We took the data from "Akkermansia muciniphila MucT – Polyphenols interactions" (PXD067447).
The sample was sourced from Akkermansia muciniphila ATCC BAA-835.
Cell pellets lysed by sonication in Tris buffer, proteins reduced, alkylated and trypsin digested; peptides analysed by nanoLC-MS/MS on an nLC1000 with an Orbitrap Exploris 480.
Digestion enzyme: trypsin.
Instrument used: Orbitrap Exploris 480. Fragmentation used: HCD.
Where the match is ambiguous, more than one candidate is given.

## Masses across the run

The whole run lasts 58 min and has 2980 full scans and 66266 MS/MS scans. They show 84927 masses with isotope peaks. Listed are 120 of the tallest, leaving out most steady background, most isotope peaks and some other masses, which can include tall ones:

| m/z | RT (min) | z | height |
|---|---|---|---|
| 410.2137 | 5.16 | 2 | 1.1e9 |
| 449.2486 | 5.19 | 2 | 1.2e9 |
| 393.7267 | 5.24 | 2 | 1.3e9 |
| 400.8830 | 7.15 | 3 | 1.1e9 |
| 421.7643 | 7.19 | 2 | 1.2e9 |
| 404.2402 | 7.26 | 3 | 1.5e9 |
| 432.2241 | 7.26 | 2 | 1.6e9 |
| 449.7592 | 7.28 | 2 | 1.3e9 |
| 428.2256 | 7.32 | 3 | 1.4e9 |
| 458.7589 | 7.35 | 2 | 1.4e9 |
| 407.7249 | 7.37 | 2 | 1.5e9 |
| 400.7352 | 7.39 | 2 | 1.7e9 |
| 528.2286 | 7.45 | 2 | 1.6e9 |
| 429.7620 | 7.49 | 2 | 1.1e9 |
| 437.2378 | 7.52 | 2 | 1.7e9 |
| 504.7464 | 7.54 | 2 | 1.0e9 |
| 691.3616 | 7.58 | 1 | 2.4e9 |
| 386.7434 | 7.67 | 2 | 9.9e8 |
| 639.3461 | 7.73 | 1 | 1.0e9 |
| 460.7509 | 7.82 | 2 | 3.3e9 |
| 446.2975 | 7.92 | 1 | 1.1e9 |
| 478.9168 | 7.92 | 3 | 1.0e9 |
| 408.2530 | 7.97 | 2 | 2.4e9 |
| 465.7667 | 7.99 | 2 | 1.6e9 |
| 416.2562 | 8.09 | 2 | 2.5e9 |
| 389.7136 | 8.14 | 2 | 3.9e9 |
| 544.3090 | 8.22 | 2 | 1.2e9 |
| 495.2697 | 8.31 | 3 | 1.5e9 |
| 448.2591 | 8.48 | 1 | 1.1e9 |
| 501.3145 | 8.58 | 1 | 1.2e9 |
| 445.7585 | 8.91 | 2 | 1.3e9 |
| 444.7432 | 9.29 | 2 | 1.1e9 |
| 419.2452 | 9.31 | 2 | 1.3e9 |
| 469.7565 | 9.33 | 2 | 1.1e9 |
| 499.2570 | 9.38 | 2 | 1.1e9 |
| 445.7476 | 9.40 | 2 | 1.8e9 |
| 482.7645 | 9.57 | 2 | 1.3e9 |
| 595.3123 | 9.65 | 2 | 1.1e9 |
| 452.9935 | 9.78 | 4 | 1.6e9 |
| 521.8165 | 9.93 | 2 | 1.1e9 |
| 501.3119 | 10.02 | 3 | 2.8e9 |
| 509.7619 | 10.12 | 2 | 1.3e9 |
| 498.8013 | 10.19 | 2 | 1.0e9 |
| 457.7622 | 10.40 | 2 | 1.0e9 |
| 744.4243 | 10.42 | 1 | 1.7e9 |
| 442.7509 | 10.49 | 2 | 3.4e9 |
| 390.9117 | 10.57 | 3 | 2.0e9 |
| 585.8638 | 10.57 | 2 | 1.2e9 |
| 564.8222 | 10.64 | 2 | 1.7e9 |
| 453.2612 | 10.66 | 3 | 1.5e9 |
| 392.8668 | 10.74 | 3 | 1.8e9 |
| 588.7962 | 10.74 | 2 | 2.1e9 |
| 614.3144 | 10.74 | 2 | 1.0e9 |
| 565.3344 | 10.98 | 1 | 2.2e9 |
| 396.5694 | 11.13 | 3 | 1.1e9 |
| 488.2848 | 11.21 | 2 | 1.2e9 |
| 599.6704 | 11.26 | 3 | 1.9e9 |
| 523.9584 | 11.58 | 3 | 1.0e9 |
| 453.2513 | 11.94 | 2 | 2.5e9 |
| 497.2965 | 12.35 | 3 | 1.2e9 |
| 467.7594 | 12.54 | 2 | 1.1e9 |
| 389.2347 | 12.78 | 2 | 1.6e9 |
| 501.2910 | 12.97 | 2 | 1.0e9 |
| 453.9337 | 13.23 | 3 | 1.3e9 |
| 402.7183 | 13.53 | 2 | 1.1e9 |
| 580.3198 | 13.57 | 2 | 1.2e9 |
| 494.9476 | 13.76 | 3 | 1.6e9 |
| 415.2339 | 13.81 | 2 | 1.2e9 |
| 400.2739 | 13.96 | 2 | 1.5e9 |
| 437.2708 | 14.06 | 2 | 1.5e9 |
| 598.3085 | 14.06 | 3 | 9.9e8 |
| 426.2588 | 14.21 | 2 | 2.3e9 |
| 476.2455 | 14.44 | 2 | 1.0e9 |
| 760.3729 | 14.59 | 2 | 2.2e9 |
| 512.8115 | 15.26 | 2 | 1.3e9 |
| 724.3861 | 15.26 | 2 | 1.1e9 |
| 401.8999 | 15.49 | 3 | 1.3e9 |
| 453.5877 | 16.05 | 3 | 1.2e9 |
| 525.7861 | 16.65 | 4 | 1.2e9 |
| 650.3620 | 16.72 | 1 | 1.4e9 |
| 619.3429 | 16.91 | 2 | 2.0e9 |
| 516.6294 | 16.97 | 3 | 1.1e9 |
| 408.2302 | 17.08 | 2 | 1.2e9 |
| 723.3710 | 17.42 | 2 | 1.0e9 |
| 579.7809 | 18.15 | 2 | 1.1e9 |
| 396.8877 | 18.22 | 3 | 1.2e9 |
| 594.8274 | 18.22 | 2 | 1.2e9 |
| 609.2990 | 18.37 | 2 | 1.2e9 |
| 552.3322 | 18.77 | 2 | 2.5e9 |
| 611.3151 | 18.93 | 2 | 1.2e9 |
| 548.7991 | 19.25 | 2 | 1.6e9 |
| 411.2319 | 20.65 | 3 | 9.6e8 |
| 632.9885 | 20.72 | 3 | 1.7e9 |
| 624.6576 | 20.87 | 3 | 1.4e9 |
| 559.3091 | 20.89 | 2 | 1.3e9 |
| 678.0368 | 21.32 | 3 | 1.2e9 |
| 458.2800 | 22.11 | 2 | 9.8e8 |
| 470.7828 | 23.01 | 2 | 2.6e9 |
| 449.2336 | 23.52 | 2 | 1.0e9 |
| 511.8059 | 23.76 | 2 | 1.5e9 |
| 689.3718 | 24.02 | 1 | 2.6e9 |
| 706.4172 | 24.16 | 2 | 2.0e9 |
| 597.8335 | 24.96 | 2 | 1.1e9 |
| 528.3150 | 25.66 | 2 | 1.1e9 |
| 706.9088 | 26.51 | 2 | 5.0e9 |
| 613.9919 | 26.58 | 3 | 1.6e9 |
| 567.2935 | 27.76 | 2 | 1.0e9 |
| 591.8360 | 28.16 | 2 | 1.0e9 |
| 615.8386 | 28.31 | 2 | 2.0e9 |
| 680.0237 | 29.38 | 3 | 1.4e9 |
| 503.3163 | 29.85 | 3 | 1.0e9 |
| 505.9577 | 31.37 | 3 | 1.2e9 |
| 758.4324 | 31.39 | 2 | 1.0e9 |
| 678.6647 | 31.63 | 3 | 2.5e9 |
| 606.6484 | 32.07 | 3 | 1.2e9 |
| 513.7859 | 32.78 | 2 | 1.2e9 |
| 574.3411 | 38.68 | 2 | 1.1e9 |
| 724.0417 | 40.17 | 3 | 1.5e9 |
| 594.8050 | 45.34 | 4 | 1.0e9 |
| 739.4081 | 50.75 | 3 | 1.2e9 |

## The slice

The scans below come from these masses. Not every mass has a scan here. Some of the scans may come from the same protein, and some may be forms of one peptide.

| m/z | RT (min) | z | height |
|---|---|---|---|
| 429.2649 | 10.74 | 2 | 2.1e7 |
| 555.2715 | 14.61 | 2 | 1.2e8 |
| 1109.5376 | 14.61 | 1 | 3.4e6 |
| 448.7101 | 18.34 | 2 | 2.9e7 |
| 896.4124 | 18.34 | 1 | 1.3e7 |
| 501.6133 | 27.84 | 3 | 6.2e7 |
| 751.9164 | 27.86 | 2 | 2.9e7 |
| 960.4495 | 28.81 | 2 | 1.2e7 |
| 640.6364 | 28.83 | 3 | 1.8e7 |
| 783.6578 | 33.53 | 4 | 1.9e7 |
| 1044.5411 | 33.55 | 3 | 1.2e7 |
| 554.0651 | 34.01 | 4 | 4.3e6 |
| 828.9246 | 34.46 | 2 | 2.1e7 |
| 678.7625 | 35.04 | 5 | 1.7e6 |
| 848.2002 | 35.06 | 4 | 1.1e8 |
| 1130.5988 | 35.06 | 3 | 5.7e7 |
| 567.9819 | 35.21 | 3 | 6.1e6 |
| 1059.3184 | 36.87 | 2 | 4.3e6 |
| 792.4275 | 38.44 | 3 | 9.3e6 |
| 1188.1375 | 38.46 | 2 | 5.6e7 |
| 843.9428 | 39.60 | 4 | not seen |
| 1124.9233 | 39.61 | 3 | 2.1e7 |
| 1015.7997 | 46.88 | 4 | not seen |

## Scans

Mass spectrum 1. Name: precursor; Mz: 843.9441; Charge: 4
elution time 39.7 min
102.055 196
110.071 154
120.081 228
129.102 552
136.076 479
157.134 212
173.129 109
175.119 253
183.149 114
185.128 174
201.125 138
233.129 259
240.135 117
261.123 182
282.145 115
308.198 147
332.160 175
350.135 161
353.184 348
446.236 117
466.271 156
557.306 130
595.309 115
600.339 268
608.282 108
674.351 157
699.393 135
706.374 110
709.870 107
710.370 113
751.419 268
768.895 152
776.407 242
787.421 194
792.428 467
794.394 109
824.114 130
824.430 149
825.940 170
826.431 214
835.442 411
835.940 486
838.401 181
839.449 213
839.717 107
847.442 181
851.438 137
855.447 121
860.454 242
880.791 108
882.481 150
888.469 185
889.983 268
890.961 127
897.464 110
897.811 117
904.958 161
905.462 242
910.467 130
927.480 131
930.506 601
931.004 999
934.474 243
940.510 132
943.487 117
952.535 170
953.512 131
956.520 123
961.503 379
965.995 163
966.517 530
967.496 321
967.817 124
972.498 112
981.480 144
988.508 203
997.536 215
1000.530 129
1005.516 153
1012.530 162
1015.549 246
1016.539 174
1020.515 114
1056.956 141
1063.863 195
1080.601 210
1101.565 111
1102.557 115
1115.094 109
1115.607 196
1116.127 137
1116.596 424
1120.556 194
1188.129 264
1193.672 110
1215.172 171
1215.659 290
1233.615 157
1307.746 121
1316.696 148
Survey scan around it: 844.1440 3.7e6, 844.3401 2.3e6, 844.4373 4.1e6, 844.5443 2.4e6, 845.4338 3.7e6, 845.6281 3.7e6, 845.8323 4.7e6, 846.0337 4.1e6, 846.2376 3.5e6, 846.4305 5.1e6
Labelled peaks: imm E 102.06; imm H 110.07; imm F 120.08; y1 175.12; b3 282.15; int FPS 332.16; b4 353.18; b5 466.27; b6 595.31; y13++ 699.39; b8-H2O 776.41; y22+++ 792.43; b8 794.39; precursor-H2O++++ 839.45; b9 851.44; y24+++ 860.45; y8 888.47; y16++ 889.98; y17++ 940.51; b10-NH3 981.48; y18-H2O++ 988.51; y18++ 997.54; y22++ 1188.13
Candidate peptides:
* [Gln->pyro-Glu]-QGIALEAQGFPNAVNTPHFPSVILRPGQSSTR 0.90
Likely interfering peptide: ISGLTVDLTLEVGQGGK (2+, m/z 843.97): b2 201.13; y5 446.24; y7 674.35; y11 1116.60; y12 1215.66

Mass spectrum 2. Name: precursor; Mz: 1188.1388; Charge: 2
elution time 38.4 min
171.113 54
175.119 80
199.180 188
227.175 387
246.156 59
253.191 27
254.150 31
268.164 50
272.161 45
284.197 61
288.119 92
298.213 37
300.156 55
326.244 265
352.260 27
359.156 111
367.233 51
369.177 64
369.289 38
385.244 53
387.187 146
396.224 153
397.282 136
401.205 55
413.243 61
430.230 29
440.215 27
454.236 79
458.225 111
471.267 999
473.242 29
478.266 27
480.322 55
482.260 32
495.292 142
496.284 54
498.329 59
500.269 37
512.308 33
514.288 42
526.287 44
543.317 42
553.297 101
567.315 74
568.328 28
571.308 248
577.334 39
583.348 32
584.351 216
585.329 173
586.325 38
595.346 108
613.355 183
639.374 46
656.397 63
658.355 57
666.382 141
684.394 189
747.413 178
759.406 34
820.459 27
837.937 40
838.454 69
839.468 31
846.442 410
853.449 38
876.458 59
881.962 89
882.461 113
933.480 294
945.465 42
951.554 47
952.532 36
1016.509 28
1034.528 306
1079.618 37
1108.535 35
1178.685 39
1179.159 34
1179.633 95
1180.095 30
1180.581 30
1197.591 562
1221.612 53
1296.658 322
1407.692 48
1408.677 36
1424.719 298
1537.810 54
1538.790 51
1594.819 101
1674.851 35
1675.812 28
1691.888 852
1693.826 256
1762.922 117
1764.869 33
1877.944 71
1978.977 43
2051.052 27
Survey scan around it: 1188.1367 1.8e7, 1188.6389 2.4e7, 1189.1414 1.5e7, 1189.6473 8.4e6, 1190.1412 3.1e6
Labelled peaks: int VA 171.11; y1 175.12; a2 199.18; b2 227.18; y2 246.16; int VAT-H2O 254.15; int PGL 268.16; int VAT 272.16; int IVA 284.20; int ATD 288.12; b3 326.24; int ATDA 359.16; a4 369.29; int IVAT 385.24; int VATD 387.19; int PGLQ 396.22; b4 397.28; y4-NH3 454.24; y4 471.27; b5-H2O 480.32; int PGLQV 495.29; b5 498.33; y5 584.35; b6-H2O 595.35; b6 613.36; a7 656.40; int PGLQVY 658.36; b7-H2O 666.38; b7 684.39; y6 747.41; b9-H2O 820.46; y15-NH3++ 837.94; y15++ 846.44; y7 876.46; y16++ 881.96; y16++ iso1 882.46; y8 933.48; b10 951.55; y9-H2O 1016.51; y9 1034.53; b11 1079.62; b12 1178.69; precursor-NH3++ 1179.63; y10 1197.59; y11 1296.66; y12-NH3 1407.69; y12 1424.72; y13 1537.81; y14 1594.82; y15-NH3 1674.85; y15 1691.89; y16 1762.92; y17 1877.94; y18 1978.98
Candidate peptides:
* LIVATDAPGLQVYTGEYLPQAR 0.99

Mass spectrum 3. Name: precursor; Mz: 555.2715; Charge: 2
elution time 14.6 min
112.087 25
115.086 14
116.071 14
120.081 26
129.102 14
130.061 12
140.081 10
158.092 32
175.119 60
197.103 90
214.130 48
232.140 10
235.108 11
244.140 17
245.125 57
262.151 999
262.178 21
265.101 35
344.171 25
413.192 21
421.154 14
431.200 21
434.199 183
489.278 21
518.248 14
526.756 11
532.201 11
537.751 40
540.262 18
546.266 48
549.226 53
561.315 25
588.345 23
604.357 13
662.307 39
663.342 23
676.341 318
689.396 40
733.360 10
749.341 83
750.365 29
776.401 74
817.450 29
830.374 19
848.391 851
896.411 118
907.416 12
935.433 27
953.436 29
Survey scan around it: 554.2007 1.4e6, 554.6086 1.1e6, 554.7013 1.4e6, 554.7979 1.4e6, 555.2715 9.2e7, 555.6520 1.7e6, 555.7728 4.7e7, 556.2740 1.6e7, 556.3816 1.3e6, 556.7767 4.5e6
Labelled peaks: imm R-NH3 112.09; imm F 120.08; y1-NH3 158.09; y1 175.12; b2-NH3 197.10; b2 214.13; int FS 235.11; y2-H2O 244.14; y2-NH3 245.13; y2 262.15; b3-NH3 344.17; b4-NH3 431.20; y4 434.20; y9-NH3++ 518.25; y9++ 526.76; y5-NH3 532.20; precursor-H2O++ 546.27; y5 549.23; b5 561.32; y6 662.31; b6 676.34; b7 733.36; y7 749.34; b8-H2O 830.37; b8 848.39; y8 896.41
Candidate peptides:
* GRFSIDGDSR 0.99

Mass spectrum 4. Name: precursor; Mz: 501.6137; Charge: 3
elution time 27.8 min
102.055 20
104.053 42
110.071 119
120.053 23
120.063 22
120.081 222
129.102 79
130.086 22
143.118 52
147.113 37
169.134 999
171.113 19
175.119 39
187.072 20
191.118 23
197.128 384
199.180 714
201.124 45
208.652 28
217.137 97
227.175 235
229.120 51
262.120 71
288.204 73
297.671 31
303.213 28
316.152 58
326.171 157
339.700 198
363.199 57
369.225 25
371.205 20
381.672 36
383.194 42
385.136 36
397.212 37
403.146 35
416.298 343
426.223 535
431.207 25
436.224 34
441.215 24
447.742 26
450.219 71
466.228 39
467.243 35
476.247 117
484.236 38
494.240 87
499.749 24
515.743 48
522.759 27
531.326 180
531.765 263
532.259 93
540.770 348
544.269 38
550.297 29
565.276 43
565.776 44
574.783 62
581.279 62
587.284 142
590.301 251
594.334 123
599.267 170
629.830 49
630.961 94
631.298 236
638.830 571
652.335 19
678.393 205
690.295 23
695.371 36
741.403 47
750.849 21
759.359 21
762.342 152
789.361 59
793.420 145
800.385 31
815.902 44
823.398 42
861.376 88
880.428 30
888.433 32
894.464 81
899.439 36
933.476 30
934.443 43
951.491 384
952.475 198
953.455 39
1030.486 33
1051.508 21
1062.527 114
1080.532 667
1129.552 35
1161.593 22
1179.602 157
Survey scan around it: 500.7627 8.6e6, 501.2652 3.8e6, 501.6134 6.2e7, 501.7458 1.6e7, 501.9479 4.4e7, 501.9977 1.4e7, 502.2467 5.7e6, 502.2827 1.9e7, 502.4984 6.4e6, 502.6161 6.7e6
Labelled peaks: imm E 102.06; imm F 120.08; y1-H2O 129.10; y1-NH3 130.09; y1 147.11; int PV-CO 169.13; int EG 187.07; int PV 197.13; a2 199.18; int VE-CO 201.12; y3++ 208.65; b2 227.18; int VE 229.12; y2 303.21; int PVE 326.17; y5++ 339.70; int PVEG 383.19; y6++ 397.21; int EGTD 403.15; y3 416.30; y11+++ 426.22; y7++ 447.74; y8-H2O++ 467.24; y8++ 476.25; int PVEGT 484.24; y4 531.33; y9-H2O++ 531.77; y9-NH3++ 532.26; y9++ 540.77; y10++ 590.30; int PVEGTD 599.27; y11-H2O++ 629.83; y11++ 638.83; y5 678.39; y12++ 695.37; y6 793.42; y7 894.46; y8-H2O 933.48; y8 951.49; y9-H2O 1062.53; y9 1080.53; y10-H2O 1161.59; y10 1179.60
Candidate peptides:
* ILPVEGTDFDLRK 0.99
Likely interfering peptide: LMEIERFSHVMHMTSR (4+, m/z 501.75): y1 175.12; y3 363.20; y4 494.24; y5 631.30; y6 762.34

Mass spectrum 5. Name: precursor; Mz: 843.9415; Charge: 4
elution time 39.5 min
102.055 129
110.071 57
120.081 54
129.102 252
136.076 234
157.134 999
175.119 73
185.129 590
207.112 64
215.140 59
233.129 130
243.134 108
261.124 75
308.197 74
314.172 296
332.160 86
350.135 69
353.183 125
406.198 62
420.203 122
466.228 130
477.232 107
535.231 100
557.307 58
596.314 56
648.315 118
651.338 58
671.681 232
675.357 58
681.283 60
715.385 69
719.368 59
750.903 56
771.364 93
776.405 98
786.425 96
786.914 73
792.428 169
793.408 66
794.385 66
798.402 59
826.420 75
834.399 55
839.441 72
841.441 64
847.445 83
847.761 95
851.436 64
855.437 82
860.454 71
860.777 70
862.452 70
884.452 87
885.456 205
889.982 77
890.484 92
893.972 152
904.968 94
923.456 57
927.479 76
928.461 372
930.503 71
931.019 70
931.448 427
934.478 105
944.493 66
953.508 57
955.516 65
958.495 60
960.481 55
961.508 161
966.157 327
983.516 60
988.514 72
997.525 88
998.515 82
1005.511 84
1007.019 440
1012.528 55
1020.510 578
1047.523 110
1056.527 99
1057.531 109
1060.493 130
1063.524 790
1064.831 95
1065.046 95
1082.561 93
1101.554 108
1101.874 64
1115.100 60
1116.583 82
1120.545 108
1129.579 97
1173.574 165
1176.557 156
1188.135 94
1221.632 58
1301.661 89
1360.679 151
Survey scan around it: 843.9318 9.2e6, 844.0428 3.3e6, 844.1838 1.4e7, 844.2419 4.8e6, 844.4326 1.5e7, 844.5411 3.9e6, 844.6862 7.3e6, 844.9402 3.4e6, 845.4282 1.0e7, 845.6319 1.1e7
Same precursor as scan 1 and at about the same time. Recurring here: that scan's b4, b9, y1, y16++, y18++, y22++, y22+++ and y24+++.
Labelled peaks: imm E 102.06; imm H 110.07; imm F 120.08; y1 175.12; b4 353.18; b8-H2O 776.41; y22+++ 792.43; b9-NH3 834.40; precursor-H2O++++ 839.44; y23+++ 841.44; b9 851.44; y24+++ 860.45; y16++ 889.98; y16++ iso1 890.48; y18-H2O++ 988.51; y18++ 997.53; y22++ 1188.14
Candidate peptides:
* [Gln->pyro-Glu]-QGIALEAQGFPNAVNTPHFPSVILRPGQSSTR 0.60
Likely interfering peptide: ALEYLEIARDADPESQAAKKLEPWIDNMR (4+, m/z 843.93): b2 185.13; b3 314.17; y3 420.20; b4 477.23; y4 535.23; y5 648.32; y7 931.45; y8 1060.49; y9 1173.57; y10 1301.66; b12 1360.68

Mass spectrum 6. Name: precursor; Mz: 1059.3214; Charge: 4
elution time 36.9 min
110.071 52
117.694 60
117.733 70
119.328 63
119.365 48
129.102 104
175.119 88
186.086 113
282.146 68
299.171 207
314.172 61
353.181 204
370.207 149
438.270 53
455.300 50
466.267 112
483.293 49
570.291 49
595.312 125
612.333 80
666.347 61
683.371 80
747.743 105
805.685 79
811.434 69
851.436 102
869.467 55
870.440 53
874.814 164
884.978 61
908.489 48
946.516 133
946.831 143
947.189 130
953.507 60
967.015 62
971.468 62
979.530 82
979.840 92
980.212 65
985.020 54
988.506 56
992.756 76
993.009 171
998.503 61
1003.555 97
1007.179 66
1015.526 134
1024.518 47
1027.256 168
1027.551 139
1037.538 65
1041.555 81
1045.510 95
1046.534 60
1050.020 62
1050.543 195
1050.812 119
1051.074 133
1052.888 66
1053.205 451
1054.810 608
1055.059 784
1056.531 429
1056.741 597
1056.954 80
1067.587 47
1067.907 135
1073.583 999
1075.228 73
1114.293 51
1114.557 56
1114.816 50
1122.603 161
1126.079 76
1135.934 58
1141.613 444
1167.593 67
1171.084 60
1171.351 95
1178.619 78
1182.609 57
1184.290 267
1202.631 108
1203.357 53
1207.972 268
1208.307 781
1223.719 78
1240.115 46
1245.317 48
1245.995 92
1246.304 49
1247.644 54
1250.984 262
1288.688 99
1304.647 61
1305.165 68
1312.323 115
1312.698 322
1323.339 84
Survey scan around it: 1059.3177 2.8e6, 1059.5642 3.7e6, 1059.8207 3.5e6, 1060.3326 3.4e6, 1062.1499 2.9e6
Labelled peaks: imm H 110.07; y1 175.12; b2 186.09; b3-NH3 282.15; b3 299.17; int ALE 314.17; b4-NH3 353.18; b4 370.21; a5 455.30; b5-NH3 466.27; b5 483.29; b6-NH3 595.31; b6 612.33; b7-NH3 666.35; b7 683.37; y20+++ 747.74; b8 811.43; b9-NH3 851.44; y23+++ 874.81; y24+++ 908.49; y25+++ 946.52; y26+++ 979.53; b19-NH3++ 988.51; b10-NH3 998.50; b10 1015.53; b20++ 1045.51; precursor-NH3++++ 1054.81; precursor-NH3++++ iso1 1055.06; y29+++ 1073.58; y30+++ 1122.60; y31+++ 1141.61; y32+++ 1184.29; y33+++ 1207.97; y33+++ iso1 1208.31; y34+++ 1250.98; y35+++ 1288.69
Candidate peptides:
* QGIALEAQGFPNAVNTPHFPSVILRPGQSSTRSITWTVR with an M+1 precursor 0.80

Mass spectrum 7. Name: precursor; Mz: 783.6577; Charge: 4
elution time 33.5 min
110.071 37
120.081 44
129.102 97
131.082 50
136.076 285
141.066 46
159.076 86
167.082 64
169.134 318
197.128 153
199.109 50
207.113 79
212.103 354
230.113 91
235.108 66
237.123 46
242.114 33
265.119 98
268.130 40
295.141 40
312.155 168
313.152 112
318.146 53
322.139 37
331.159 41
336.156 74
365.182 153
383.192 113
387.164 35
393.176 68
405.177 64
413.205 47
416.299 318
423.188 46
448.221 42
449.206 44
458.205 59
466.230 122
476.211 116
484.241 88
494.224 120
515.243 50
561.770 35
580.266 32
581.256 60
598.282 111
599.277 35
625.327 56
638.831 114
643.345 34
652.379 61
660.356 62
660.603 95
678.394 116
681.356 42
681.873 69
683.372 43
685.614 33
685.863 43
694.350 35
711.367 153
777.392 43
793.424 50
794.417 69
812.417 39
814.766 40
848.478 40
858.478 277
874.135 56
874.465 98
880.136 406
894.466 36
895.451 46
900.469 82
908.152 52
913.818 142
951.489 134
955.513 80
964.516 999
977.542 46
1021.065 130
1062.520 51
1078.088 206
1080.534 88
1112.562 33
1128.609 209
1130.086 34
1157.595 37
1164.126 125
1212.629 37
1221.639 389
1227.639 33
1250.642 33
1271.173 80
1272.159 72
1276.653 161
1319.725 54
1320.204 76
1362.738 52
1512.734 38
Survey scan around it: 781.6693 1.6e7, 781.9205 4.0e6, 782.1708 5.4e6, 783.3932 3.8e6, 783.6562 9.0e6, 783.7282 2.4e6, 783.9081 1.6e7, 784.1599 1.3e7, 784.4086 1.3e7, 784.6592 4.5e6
Relative to scan 4, the neutral mass is about 1628.78 Da heavier. The peaks in common include that scan's y3, y5, y6, y7, y8, y9 and y11++.
Labelled peaks: imm F 120.08; y1-H2O 129.10; a2 131.08; imm Y 136.08; b2-H2O 141.07; b2 159.08; int PV-CO 169.13; int PV 197.13; int TP 199.11; int AY-CO 207.11; b3-H2O 212.10; b3 230.11; int AY 235.11; int YT-CO 237.12; int YT 265.12; int PVD 312.16; int AYT-H2O 318.15; int SAY 322.14; int AYT 336.16; a4 365.18; int PVDA 383.19; b4 393.18; int TPVD 413.21; y3 416.30; int SAYT 423.19; a5 466.23; b5-H2O 476.21; int PVDAT 484.24; b5 494.22; int PVDATN 598.28; y11++ 638.83; y17+++ 643.35; int PDGRIL 652.38; y5 678.39; y6 793.42; y22+++ 814.77; y15++ 858.48; y24+++ 880.14; y7 894.47; y25+++ 913.82; y8 951.49; y17-H2O++ 955.51; y17++ 964.52; y18++ 1021.07; y9-H2O 1062.52; y19++ 1078.09; y9 1080.53; y20++ 1128.61; y21++ 1164.13; y22-H2O++ 1212.63; y22++ 1221.64; y23++ 1271.17; y11 1276.65
Candidate peptides:
* ASAYTPVDATNIPDGRILPVEGTDFDLRK 0.99

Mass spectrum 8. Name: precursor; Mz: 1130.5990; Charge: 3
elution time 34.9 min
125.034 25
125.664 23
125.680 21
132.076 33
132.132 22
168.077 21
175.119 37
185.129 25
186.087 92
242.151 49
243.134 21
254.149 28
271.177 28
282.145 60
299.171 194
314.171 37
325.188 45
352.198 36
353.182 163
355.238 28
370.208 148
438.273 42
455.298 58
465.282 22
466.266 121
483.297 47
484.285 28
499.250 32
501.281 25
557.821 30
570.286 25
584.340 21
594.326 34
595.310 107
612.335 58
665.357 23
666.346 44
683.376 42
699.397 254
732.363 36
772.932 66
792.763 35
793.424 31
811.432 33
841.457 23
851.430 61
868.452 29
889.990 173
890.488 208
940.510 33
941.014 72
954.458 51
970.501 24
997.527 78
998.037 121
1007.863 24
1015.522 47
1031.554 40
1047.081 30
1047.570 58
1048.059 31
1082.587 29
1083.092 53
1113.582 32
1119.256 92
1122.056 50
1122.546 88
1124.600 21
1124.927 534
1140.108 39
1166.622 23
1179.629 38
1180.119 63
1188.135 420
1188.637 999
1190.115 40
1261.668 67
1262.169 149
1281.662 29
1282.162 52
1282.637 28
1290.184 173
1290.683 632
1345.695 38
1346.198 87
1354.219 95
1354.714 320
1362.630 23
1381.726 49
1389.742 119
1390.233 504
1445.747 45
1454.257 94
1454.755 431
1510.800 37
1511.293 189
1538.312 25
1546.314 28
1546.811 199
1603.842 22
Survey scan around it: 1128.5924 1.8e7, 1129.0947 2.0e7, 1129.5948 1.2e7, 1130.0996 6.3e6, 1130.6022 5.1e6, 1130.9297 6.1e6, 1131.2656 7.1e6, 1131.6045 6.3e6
Compared with scan 1, the neutral mass is about 17.03 Da heavier. Recurring here: scan 1's y1, y13++, y16++, y17++, y18++ and y22++. Shifted by that mass: that scan's b3 to 299.17, b4 to 370.21, b5 to 483.30, b6 to 612.34, b8 to 811.43.
Labelled peaks: b2-H2O 168.08; y1 175.12; int IA 185.13; b2 186.09; int GIA 242.15; int LE 243.13; a3 271.18; b3-NH3 282.15; b3 299.17; int ALE 314.17; b4-H2O 352.20; b4-NH3 353.18; b4 370.21; a5 455.30; b5-H2O 465.28; b5-NH3 466.27; b5 483.30; y9++ 501.28; y10++ 557.82; a6 584.34; b6-H2O 594.33; b6-NH3 595.31; b6 612.34; b7-H2O 665.36; b7-NH3 666.35; b7 683.38; y13++ 699.40; y7 732.36; y14++ 772.93; b8-H2O 793.42; b8 811.43; y15++ 841.46; b9-NH3 851.43; b9 868.45; y16++ 889.99; y16++ iso1 890.49; y17++ 940.51; y17++ iso1 941.01; y18++ 997.53; y18++ iso1 998.04; b10 1015.52; y19++ 1047.08; y20++ 1082.59; y20++ iso1 1083.09; precursor-H2O+++ 1124.60; precursor-NH3+++ 1124.93; y22-NH3++ 1179.63; y22++ 1188.14; y22++ iso1 1188.64; y23++ 1261.67; y23++ iso1 1262.17; y24-NH3++ 1281.66; y24-NH3++ iso1 1282.16; y24++ 1290.18; y25-NH3++ 1345.70; y25-NH3++ iso1 1346.20; y25++ 1354.22; y26++ 1389.74; y27-NH3++ 1445.75; y27++ 1454.26; y28++ 1510.80; y29++ 1546.31
Candidate peptides:
* QGIALEAQGFPNAVNTPHFPSVILRPGQSSTR 0.99

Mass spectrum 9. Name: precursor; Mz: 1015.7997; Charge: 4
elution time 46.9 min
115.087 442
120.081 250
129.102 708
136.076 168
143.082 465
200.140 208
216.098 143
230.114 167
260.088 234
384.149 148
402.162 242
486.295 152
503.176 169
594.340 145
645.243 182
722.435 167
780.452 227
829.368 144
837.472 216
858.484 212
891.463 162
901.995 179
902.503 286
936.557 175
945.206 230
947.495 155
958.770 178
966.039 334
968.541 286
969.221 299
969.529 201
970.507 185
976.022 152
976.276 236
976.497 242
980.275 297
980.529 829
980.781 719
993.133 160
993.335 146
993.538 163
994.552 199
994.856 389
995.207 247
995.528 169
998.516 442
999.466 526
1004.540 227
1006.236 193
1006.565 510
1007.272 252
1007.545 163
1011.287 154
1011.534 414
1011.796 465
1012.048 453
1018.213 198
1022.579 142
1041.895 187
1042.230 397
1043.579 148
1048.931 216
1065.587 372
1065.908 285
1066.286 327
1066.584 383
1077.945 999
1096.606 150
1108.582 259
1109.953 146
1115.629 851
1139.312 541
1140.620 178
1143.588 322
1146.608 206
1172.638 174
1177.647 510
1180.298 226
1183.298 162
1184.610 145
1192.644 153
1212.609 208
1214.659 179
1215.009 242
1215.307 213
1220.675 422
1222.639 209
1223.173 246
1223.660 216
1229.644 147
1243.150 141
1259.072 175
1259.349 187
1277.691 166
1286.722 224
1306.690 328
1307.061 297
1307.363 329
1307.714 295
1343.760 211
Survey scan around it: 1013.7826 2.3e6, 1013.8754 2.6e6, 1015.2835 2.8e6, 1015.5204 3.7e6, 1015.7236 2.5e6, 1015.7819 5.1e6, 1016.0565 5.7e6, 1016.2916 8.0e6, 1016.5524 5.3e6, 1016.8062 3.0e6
Labelled peaks: nothing assigned
Candidate peptides: not identified

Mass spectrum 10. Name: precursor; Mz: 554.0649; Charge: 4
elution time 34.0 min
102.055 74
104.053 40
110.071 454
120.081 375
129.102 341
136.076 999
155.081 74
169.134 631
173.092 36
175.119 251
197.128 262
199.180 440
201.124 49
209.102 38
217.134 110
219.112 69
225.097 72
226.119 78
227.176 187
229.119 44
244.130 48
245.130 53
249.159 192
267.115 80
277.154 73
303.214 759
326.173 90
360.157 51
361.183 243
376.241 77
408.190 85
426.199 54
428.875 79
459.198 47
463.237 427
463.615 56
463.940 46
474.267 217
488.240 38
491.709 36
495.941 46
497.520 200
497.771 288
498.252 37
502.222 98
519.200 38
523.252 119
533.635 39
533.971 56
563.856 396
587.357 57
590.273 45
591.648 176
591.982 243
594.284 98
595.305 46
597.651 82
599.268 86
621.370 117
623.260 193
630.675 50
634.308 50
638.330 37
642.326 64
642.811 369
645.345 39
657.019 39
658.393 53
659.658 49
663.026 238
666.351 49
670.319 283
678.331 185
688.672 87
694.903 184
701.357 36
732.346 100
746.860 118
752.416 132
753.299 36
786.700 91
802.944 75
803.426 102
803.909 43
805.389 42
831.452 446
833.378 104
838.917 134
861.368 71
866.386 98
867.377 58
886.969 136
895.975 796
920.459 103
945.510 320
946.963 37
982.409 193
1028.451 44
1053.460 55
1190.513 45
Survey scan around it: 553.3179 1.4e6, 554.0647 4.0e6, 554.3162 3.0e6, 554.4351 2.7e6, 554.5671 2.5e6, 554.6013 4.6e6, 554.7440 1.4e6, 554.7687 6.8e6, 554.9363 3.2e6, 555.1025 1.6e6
Relative to scan 4, the neutral mass is about 710.41 Da heavier. The peaks in common include that scan's b2. Shifted by that mass, divided by the ion's charge: that scan's y3++ to 563.86 (y10++ here), y5++ to 694.90 (y12++ here), y6++ to 752.42 (y13++ here), y7++ to 802.94 (y14++ here), y8++ to 831.45 (y15++ here).
Labelled peaks: imm E 102.06; imm F 120.08; y1 175.12; a2 199.18; b2 227.18; int PVE 326.17; y3 361.18; y10+++ 376.24; y4 474.27; y18++++ 497.52; y18++++ iso1 497.77; y10++ 563.86; y5 587.36; y16+++ 597.65; int PVEGTD 599.27; y11++ 621.37; y17+++ 630.68; y6 658.39; y18+++ 663.03; y12++ 694.90; y13++ 752.42; y14++ 802.94; y15++ 831.45; y16-H2O++ 886.97; y16++ 895.98; y17++ 945.51
Candidate peptides:
* ILPVEGTDFDLRKAALLGER 0.99

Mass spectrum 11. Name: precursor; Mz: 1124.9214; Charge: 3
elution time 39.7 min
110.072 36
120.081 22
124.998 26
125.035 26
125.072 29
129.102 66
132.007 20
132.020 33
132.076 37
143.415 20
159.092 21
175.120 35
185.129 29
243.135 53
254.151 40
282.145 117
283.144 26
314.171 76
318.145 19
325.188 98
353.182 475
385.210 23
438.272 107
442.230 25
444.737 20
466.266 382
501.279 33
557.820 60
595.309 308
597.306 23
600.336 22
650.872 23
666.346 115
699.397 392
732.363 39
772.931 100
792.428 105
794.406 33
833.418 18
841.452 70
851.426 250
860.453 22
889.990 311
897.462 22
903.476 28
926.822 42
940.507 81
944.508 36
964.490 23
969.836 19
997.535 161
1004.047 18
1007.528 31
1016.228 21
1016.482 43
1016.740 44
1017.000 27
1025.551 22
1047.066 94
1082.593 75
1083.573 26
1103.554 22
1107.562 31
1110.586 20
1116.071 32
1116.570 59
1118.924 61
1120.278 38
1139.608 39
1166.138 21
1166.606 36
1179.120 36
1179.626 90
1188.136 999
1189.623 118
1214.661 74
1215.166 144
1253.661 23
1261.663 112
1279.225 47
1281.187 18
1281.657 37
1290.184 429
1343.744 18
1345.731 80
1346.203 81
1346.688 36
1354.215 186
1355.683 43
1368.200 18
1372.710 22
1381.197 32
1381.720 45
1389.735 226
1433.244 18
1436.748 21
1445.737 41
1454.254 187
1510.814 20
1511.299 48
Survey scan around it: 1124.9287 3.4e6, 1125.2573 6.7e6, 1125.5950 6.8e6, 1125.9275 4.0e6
The same neutral mass as scan 1, in a different charge state and at about the same time. Recurring here: scan 1's b8, b9, y1, y13++, y16++, y17++, y18++ and y22++.
Labelled peaks: imm H 110.07; imm F 120.08; y1 175.12; int IA 185.13; int LE 243.14; a3 254.15; b3 282.15; int ALE 314.17; a4 325.19; b4 353.18; int ALEA 385.21; a5 438.27; int LEAQ 442.23; y8++ 444.74; b5 466.27; y9++ 501.28; y10++ 557.82; b6 595.31; y12++ 650.87; b7 666.35; y13++ 699.40; y7 732.36; y14++ 772.93; b8 794.41; b9-H2O 833.42; b9 851.43; y16++ 889.99; y17++ 940.51; y18++ 997.54; y19++ 1047.07; y20++ 1082.59; precursor-H2O+++ 1118.92; y21++ 1139.61; y22-H2O++ 1179.12; y22-NH3++ 1179.63; y22++ 1188.14; y23++ 1261.66; y24-NH3++ 1281.66; y24++ 1290.18; y25++ 1354.22; y26++ 1389.74; y27-NH3++ 1445.74; y27++ 1454.25
Candidate peptides:
* [Gln->pyro-Glu]-QGIALEAQGFPNAVNTPHFPSVILRPGQSSTR 0.99

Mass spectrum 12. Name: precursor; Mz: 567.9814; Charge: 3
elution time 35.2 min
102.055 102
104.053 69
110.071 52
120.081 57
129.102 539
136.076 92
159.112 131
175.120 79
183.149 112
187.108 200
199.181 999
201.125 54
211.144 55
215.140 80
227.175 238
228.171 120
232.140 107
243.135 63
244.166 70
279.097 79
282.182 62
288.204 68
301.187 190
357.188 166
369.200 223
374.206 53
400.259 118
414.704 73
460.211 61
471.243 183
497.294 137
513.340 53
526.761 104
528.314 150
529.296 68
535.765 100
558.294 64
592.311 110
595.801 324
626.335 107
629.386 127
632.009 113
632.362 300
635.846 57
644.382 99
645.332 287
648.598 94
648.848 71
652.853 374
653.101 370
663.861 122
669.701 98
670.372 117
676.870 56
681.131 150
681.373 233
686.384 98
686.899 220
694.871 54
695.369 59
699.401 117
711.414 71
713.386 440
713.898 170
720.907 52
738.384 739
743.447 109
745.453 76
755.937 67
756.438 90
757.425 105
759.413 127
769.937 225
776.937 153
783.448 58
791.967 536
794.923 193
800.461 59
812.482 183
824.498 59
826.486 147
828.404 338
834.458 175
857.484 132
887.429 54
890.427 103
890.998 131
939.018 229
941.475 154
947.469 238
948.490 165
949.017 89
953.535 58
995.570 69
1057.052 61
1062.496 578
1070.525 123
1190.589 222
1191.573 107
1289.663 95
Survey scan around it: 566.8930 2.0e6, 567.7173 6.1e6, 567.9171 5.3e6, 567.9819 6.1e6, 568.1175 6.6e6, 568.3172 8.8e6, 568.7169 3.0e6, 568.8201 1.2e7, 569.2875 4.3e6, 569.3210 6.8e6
Labelled peaks: imm M 104.05; y1-H2O 129.10; a2 199.18; b2 227.18; y2 244.17; y3 301.19; y4 400.26; y5 513.34; y11++ 595.80; y6 644.38; y12++ 645.33; y13++ 694.87; y13++ iso1 695.37; y14++ 738.38; y7 759.41; y15++ 794.92; b8 812.48; y9 947.47; y10 1062.50; y11 1190.59; y12 1289.66
Candidate peptides:
* IISVVKDGMDMIVGPK 0.99
Likely interfering peptide: LISRTDAALGDRLLGVIELDSEKHGR (5+, m/z 567.72): y1 175.12; y2 232.14; y3 369.20; y4 497.29; y5 626.34; b6 686.38; b7 757.43; y8 941.48; y9 1070.53

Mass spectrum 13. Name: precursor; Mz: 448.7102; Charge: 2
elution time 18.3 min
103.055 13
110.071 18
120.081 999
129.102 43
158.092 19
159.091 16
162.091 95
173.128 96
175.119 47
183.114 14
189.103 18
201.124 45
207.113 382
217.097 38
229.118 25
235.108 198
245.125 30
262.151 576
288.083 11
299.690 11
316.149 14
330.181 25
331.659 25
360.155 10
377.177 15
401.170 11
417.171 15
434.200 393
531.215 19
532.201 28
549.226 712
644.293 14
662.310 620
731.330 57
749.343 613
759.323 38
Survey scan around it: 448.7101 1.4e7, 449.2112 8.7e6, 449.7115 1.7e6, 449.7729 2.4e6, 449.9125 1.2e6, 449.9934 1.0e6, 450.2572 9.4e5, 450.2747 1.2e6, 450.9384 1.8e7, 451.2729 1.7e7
Against scan 3, this peptide measures about 213.12 Da lighter. The peaks in common include scan 3's y1, y2, y4, y5, y6 and y7.
Labelled peaks: imm F 120.08; y1-NH3 158.09; int SI-CO 173.13; y1 175.12; int SI-H2O 183.11; int SI 201.12; a2 207.11; b2-H2O 217.10; int ID 229.12; b2 235.11; y2-NH3 245.13; y2 262.15; int DGD 288.08; int SID 316.15; b3-H2O 330.18; y6++ 331.66; y3-NH3 360.16; y3 377.18; int IDGD 401.17; y4-NH3 417.17; y4 434.20; y5-H2O 531.22; y5-NH3 532.20; y5 549.23; y6 662.31; y7-H2O 731.33; y7 749.34
Candidate peptides:
* FSIDGDSR 0.99

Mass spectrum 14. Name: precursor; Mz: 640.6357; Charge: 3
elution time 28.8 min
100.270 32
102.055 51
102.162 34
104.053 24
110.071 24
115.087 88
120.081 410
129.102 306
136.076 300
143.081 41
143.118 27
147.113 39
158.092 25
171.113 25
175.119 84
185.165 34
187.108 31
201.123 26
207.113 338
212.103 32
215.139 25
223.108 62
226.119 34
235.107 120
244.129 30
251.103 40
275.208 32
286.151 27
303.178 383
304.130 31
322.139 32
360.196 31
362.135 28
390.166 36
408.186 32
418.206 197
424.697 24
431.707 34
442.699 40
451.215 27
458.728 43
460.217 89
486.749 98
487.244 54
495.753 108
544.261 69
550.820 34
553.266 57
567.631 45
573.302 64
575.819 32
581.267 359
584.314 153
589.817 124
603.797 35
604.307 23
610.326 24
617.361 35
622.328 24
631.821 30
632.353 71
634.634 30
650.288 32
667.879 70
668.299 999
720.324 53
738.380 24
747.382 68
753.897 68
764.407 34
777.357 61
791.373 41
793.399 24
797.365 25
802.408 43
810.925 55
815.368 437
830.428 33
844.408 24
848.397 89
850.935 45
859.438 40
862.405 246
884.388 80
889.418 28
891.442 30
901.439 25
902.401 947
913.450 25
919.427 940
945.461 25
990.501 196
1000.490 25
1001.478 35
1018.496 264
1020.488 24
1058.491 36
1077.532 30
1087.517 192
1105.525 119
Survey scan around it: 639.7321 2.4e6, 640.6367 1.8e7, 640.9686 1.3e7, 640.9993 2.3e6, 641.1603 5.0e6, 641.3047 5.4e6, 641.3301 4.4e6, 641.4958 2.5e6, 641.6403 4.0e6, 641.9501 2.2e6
Labelled peaks: a2 115.09; imm F 120.08; imm Y 136.08; b2 143.08; y1-NH3 158.09; y1 175.12; int VS 187.11; int SF-CO 207.11; int SY-CO 223.11; int GVS-H2O 226.12; int SF 235.11; int GVS 244.13; int SY 251.10; y3-NH3 286.15; y3 303.18; int SFS-H2O 304.13; int SFS 322.14; y7++ 408.19; y4 418.21; b8++ 431.71; y8-H2O++ 442.70; b9-H2O++ 451.22; b9++ 460.22; b11-H2O++ 544.26; b11++ 553.27; y5 581.27; b6 584.31; precursor-H2O+++ 634.63; y6-H2O 650.29; y6 668.30; b7 747.38; y7-H2O 797.37; y7 815.37; b8 862.41; y8-H2O 884.39; y16++ 889.42; y8 902.40; b9 919.43; a10 990.50; b10-H2O 1000.49; y9 1001.48; b10 1018.50; y10 1058.49; a11 1077.53; b11-H2O 1087.52; b11 1105.53
Candidate peptides:
* AAGRLDYDGVSFSYDGAR 0.99

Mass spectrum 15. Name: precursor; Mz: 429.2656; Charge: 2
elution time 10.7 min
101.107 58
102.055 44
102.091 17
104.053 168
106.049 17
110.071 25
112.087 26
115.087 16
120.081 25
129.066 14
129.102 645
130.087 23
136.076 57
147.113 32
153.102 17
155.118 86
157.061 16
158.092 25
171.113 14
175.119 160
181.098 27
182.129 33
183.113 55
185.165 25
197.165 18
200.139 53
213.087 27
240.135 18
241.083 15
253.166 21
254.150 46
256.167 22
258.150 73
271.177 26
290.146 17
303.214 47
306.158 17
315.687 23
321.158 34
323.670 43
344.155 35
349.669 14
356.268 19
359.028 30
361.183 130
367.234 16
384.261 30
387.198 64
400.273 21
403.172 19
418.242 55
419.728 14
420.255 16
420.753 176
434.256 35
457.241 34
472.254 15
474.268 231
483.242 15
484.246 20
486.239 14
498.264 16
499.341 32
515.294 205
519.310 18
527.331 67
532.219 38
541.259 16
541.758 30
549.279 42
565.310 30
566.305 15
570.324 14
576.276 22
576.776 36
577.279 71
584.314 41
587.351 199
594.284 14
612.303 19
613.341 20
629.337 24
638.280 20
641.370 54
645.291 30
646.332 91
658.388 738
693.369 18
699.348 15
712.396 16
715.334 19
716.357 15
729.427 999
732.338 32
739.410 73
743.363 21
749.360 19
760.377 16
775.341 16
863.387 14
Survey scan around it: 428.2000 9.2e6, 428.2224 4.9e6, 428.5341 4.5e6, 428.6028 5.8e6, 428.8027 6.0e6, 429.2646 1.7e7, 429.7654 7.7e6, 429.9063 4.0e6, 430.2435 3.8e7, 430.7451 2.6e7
Against scan 10, the neutral mass is about 1355.71 Da lighter. The peaks in common include scan 10's y1, y3, y4, y5 and y6.
Labelled peaks: a1 101.11; imm E 102.06; imm R-NH3 112.09; y1-NH3 158.09; int LG 171.11; y1 175.12; b2-H2O 182.13; b2-NH3 183.11; b2 200.14; b3-H2O 253.17; b3-NH3 254.15; int AAL 256.17; b3 271.18; y3-NH3 344.16; a4 356.27; y3 361.18; b4-NH3 367.23; b4 384.26; precursor-H2O++ 420.26; precursor-NH3++ 420.75; y4-NH3 457.24; y4 474.27; y5-NH3 570.32; y5 587.35; y6 658.39; y7-NH3 712.40; y7 729.43
Candidate peptides:
* KAALLGER 0.99
Likely interfering peptide: RLSAVNPDKMR (3+, m/z 429.57): y2 306.16; y3 434.26; b5 527.33; y4 549.28; b6 641.37; y5 646.33; y6 760.38

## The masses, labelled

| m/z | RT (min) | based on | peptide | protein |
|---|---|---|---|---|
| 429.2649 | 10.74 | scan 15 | KAALLGER | Aldose 1-epimerase (B2URP8) |
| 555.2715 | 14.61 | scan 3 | GRFSIDGDSR | Aldose 1-epimerase (B2URP8) |
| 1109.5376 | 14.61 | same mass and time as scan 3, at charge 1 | GRFSIDGDSR | Aldose 1-epimerase (B2URP8) |
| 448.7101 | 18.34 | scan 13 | FSIDGDSR | Aldose 1-epimerase (B2URP8) |
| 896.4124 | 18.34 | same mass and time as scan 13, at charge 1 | FSIDGDSR | Aldose 1-epimerase (B2URP8) |
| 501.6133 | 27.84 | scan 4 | ILPVEGTDFDLRK | Aldose 1-epimerase (B2URP8) |
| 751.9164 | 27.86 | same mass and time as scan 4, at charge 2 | ILPVEGTDFDLRK | Aldose 1-epimerase (B2URP8) |
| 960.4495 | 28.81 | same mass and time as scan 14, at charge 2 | AAGRLDYDGVSFSYDGAR | ABC transporter ATP-binding protein (A0AAP8NMM9) |
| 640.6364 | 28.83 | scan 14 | AAGRLDYDGVSFSYDGAR | ABC transporter ATP-binding protein (A0AAP8NMM9) |
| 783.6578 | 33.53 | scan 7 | ASAYTPVDATNIPDGRILPVEGTDFDLRK | Aldose 1-epimerase (B2URP8) |
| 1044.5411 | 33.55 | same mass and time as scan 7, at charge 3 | ASAYTPVDATNIPDGRILPVEGTDFDLRK | Aldose 1-epimerase (B2URP8) |
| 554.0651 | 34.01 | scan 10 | ILPVEGTDFDLRKAALLGER | Aldose 1-epimerase (B2URP8) |
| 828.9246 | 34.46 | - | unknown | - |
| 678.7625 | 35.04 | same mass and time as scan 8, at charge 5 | QGIALEAQGFPNAVNTPHFPSVILRPGQSSTR | Aldose 1-epimerase (B2URP8) |
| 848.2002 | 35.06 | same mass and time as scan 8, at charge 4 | QGIALEAQGFPNAVNTPHFPSVILRPGQSSTR | Aldose 1-epimerase (B2URP8) |
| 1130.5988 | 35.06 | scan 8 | QGIALEAQGFPNAVNTPHFPSVILRPGQSSTR | Aldose 1-epimerase (B2URP8) |
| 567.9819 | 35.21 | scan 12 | IISVVKDGMDMIVGPK | Aldose 1-epimerase (B2URP8) |
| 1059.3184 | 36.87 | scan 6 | QGIALEAQGFPNAVNTPHFPSVILRPGQSSTRSITWTVR with an M+1 precursor (uncertain) | Aldose 1-epimerase (B2URP8), if the peptide is right |
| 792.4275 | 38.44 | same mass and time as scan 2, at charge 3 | LIVATDAPGLQVYTGEYLPQAR | Aldose 1-epimerase (B2URP8) |
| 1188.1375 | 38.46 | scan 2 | LIVATDAPGLQVYTGEYLPQAR | Aldose 1-epimerase (B2URP8) |
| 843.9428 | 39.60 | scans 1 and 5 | [Gln->pyro-Glu]-QGIALEAQGFPNAVNTPHFPSVILRPGQSSTR | Aldose 1-epimerase (B2URP8) |
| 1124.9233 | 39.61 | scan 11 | [Gln->pyro-Glu]-QGIALEAQGFPNAVNTPHFPSVILRPGQSSTR | Aldose 1-epimerase (B2URP8) |
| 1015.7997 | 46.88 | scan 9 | unknown | - |

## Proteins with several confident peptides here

- Scans 1, 2, 3, 4, 7, 8, 10, 11, 12, 13 and 15: 9 peptides of Aldose 1-epimerase (Amuc_1309, B2URP8). These scans cover residues 33-48, 74-83, 185-220 and 259-312 of its 319 residues. Scans 5 and 6 may belong here too.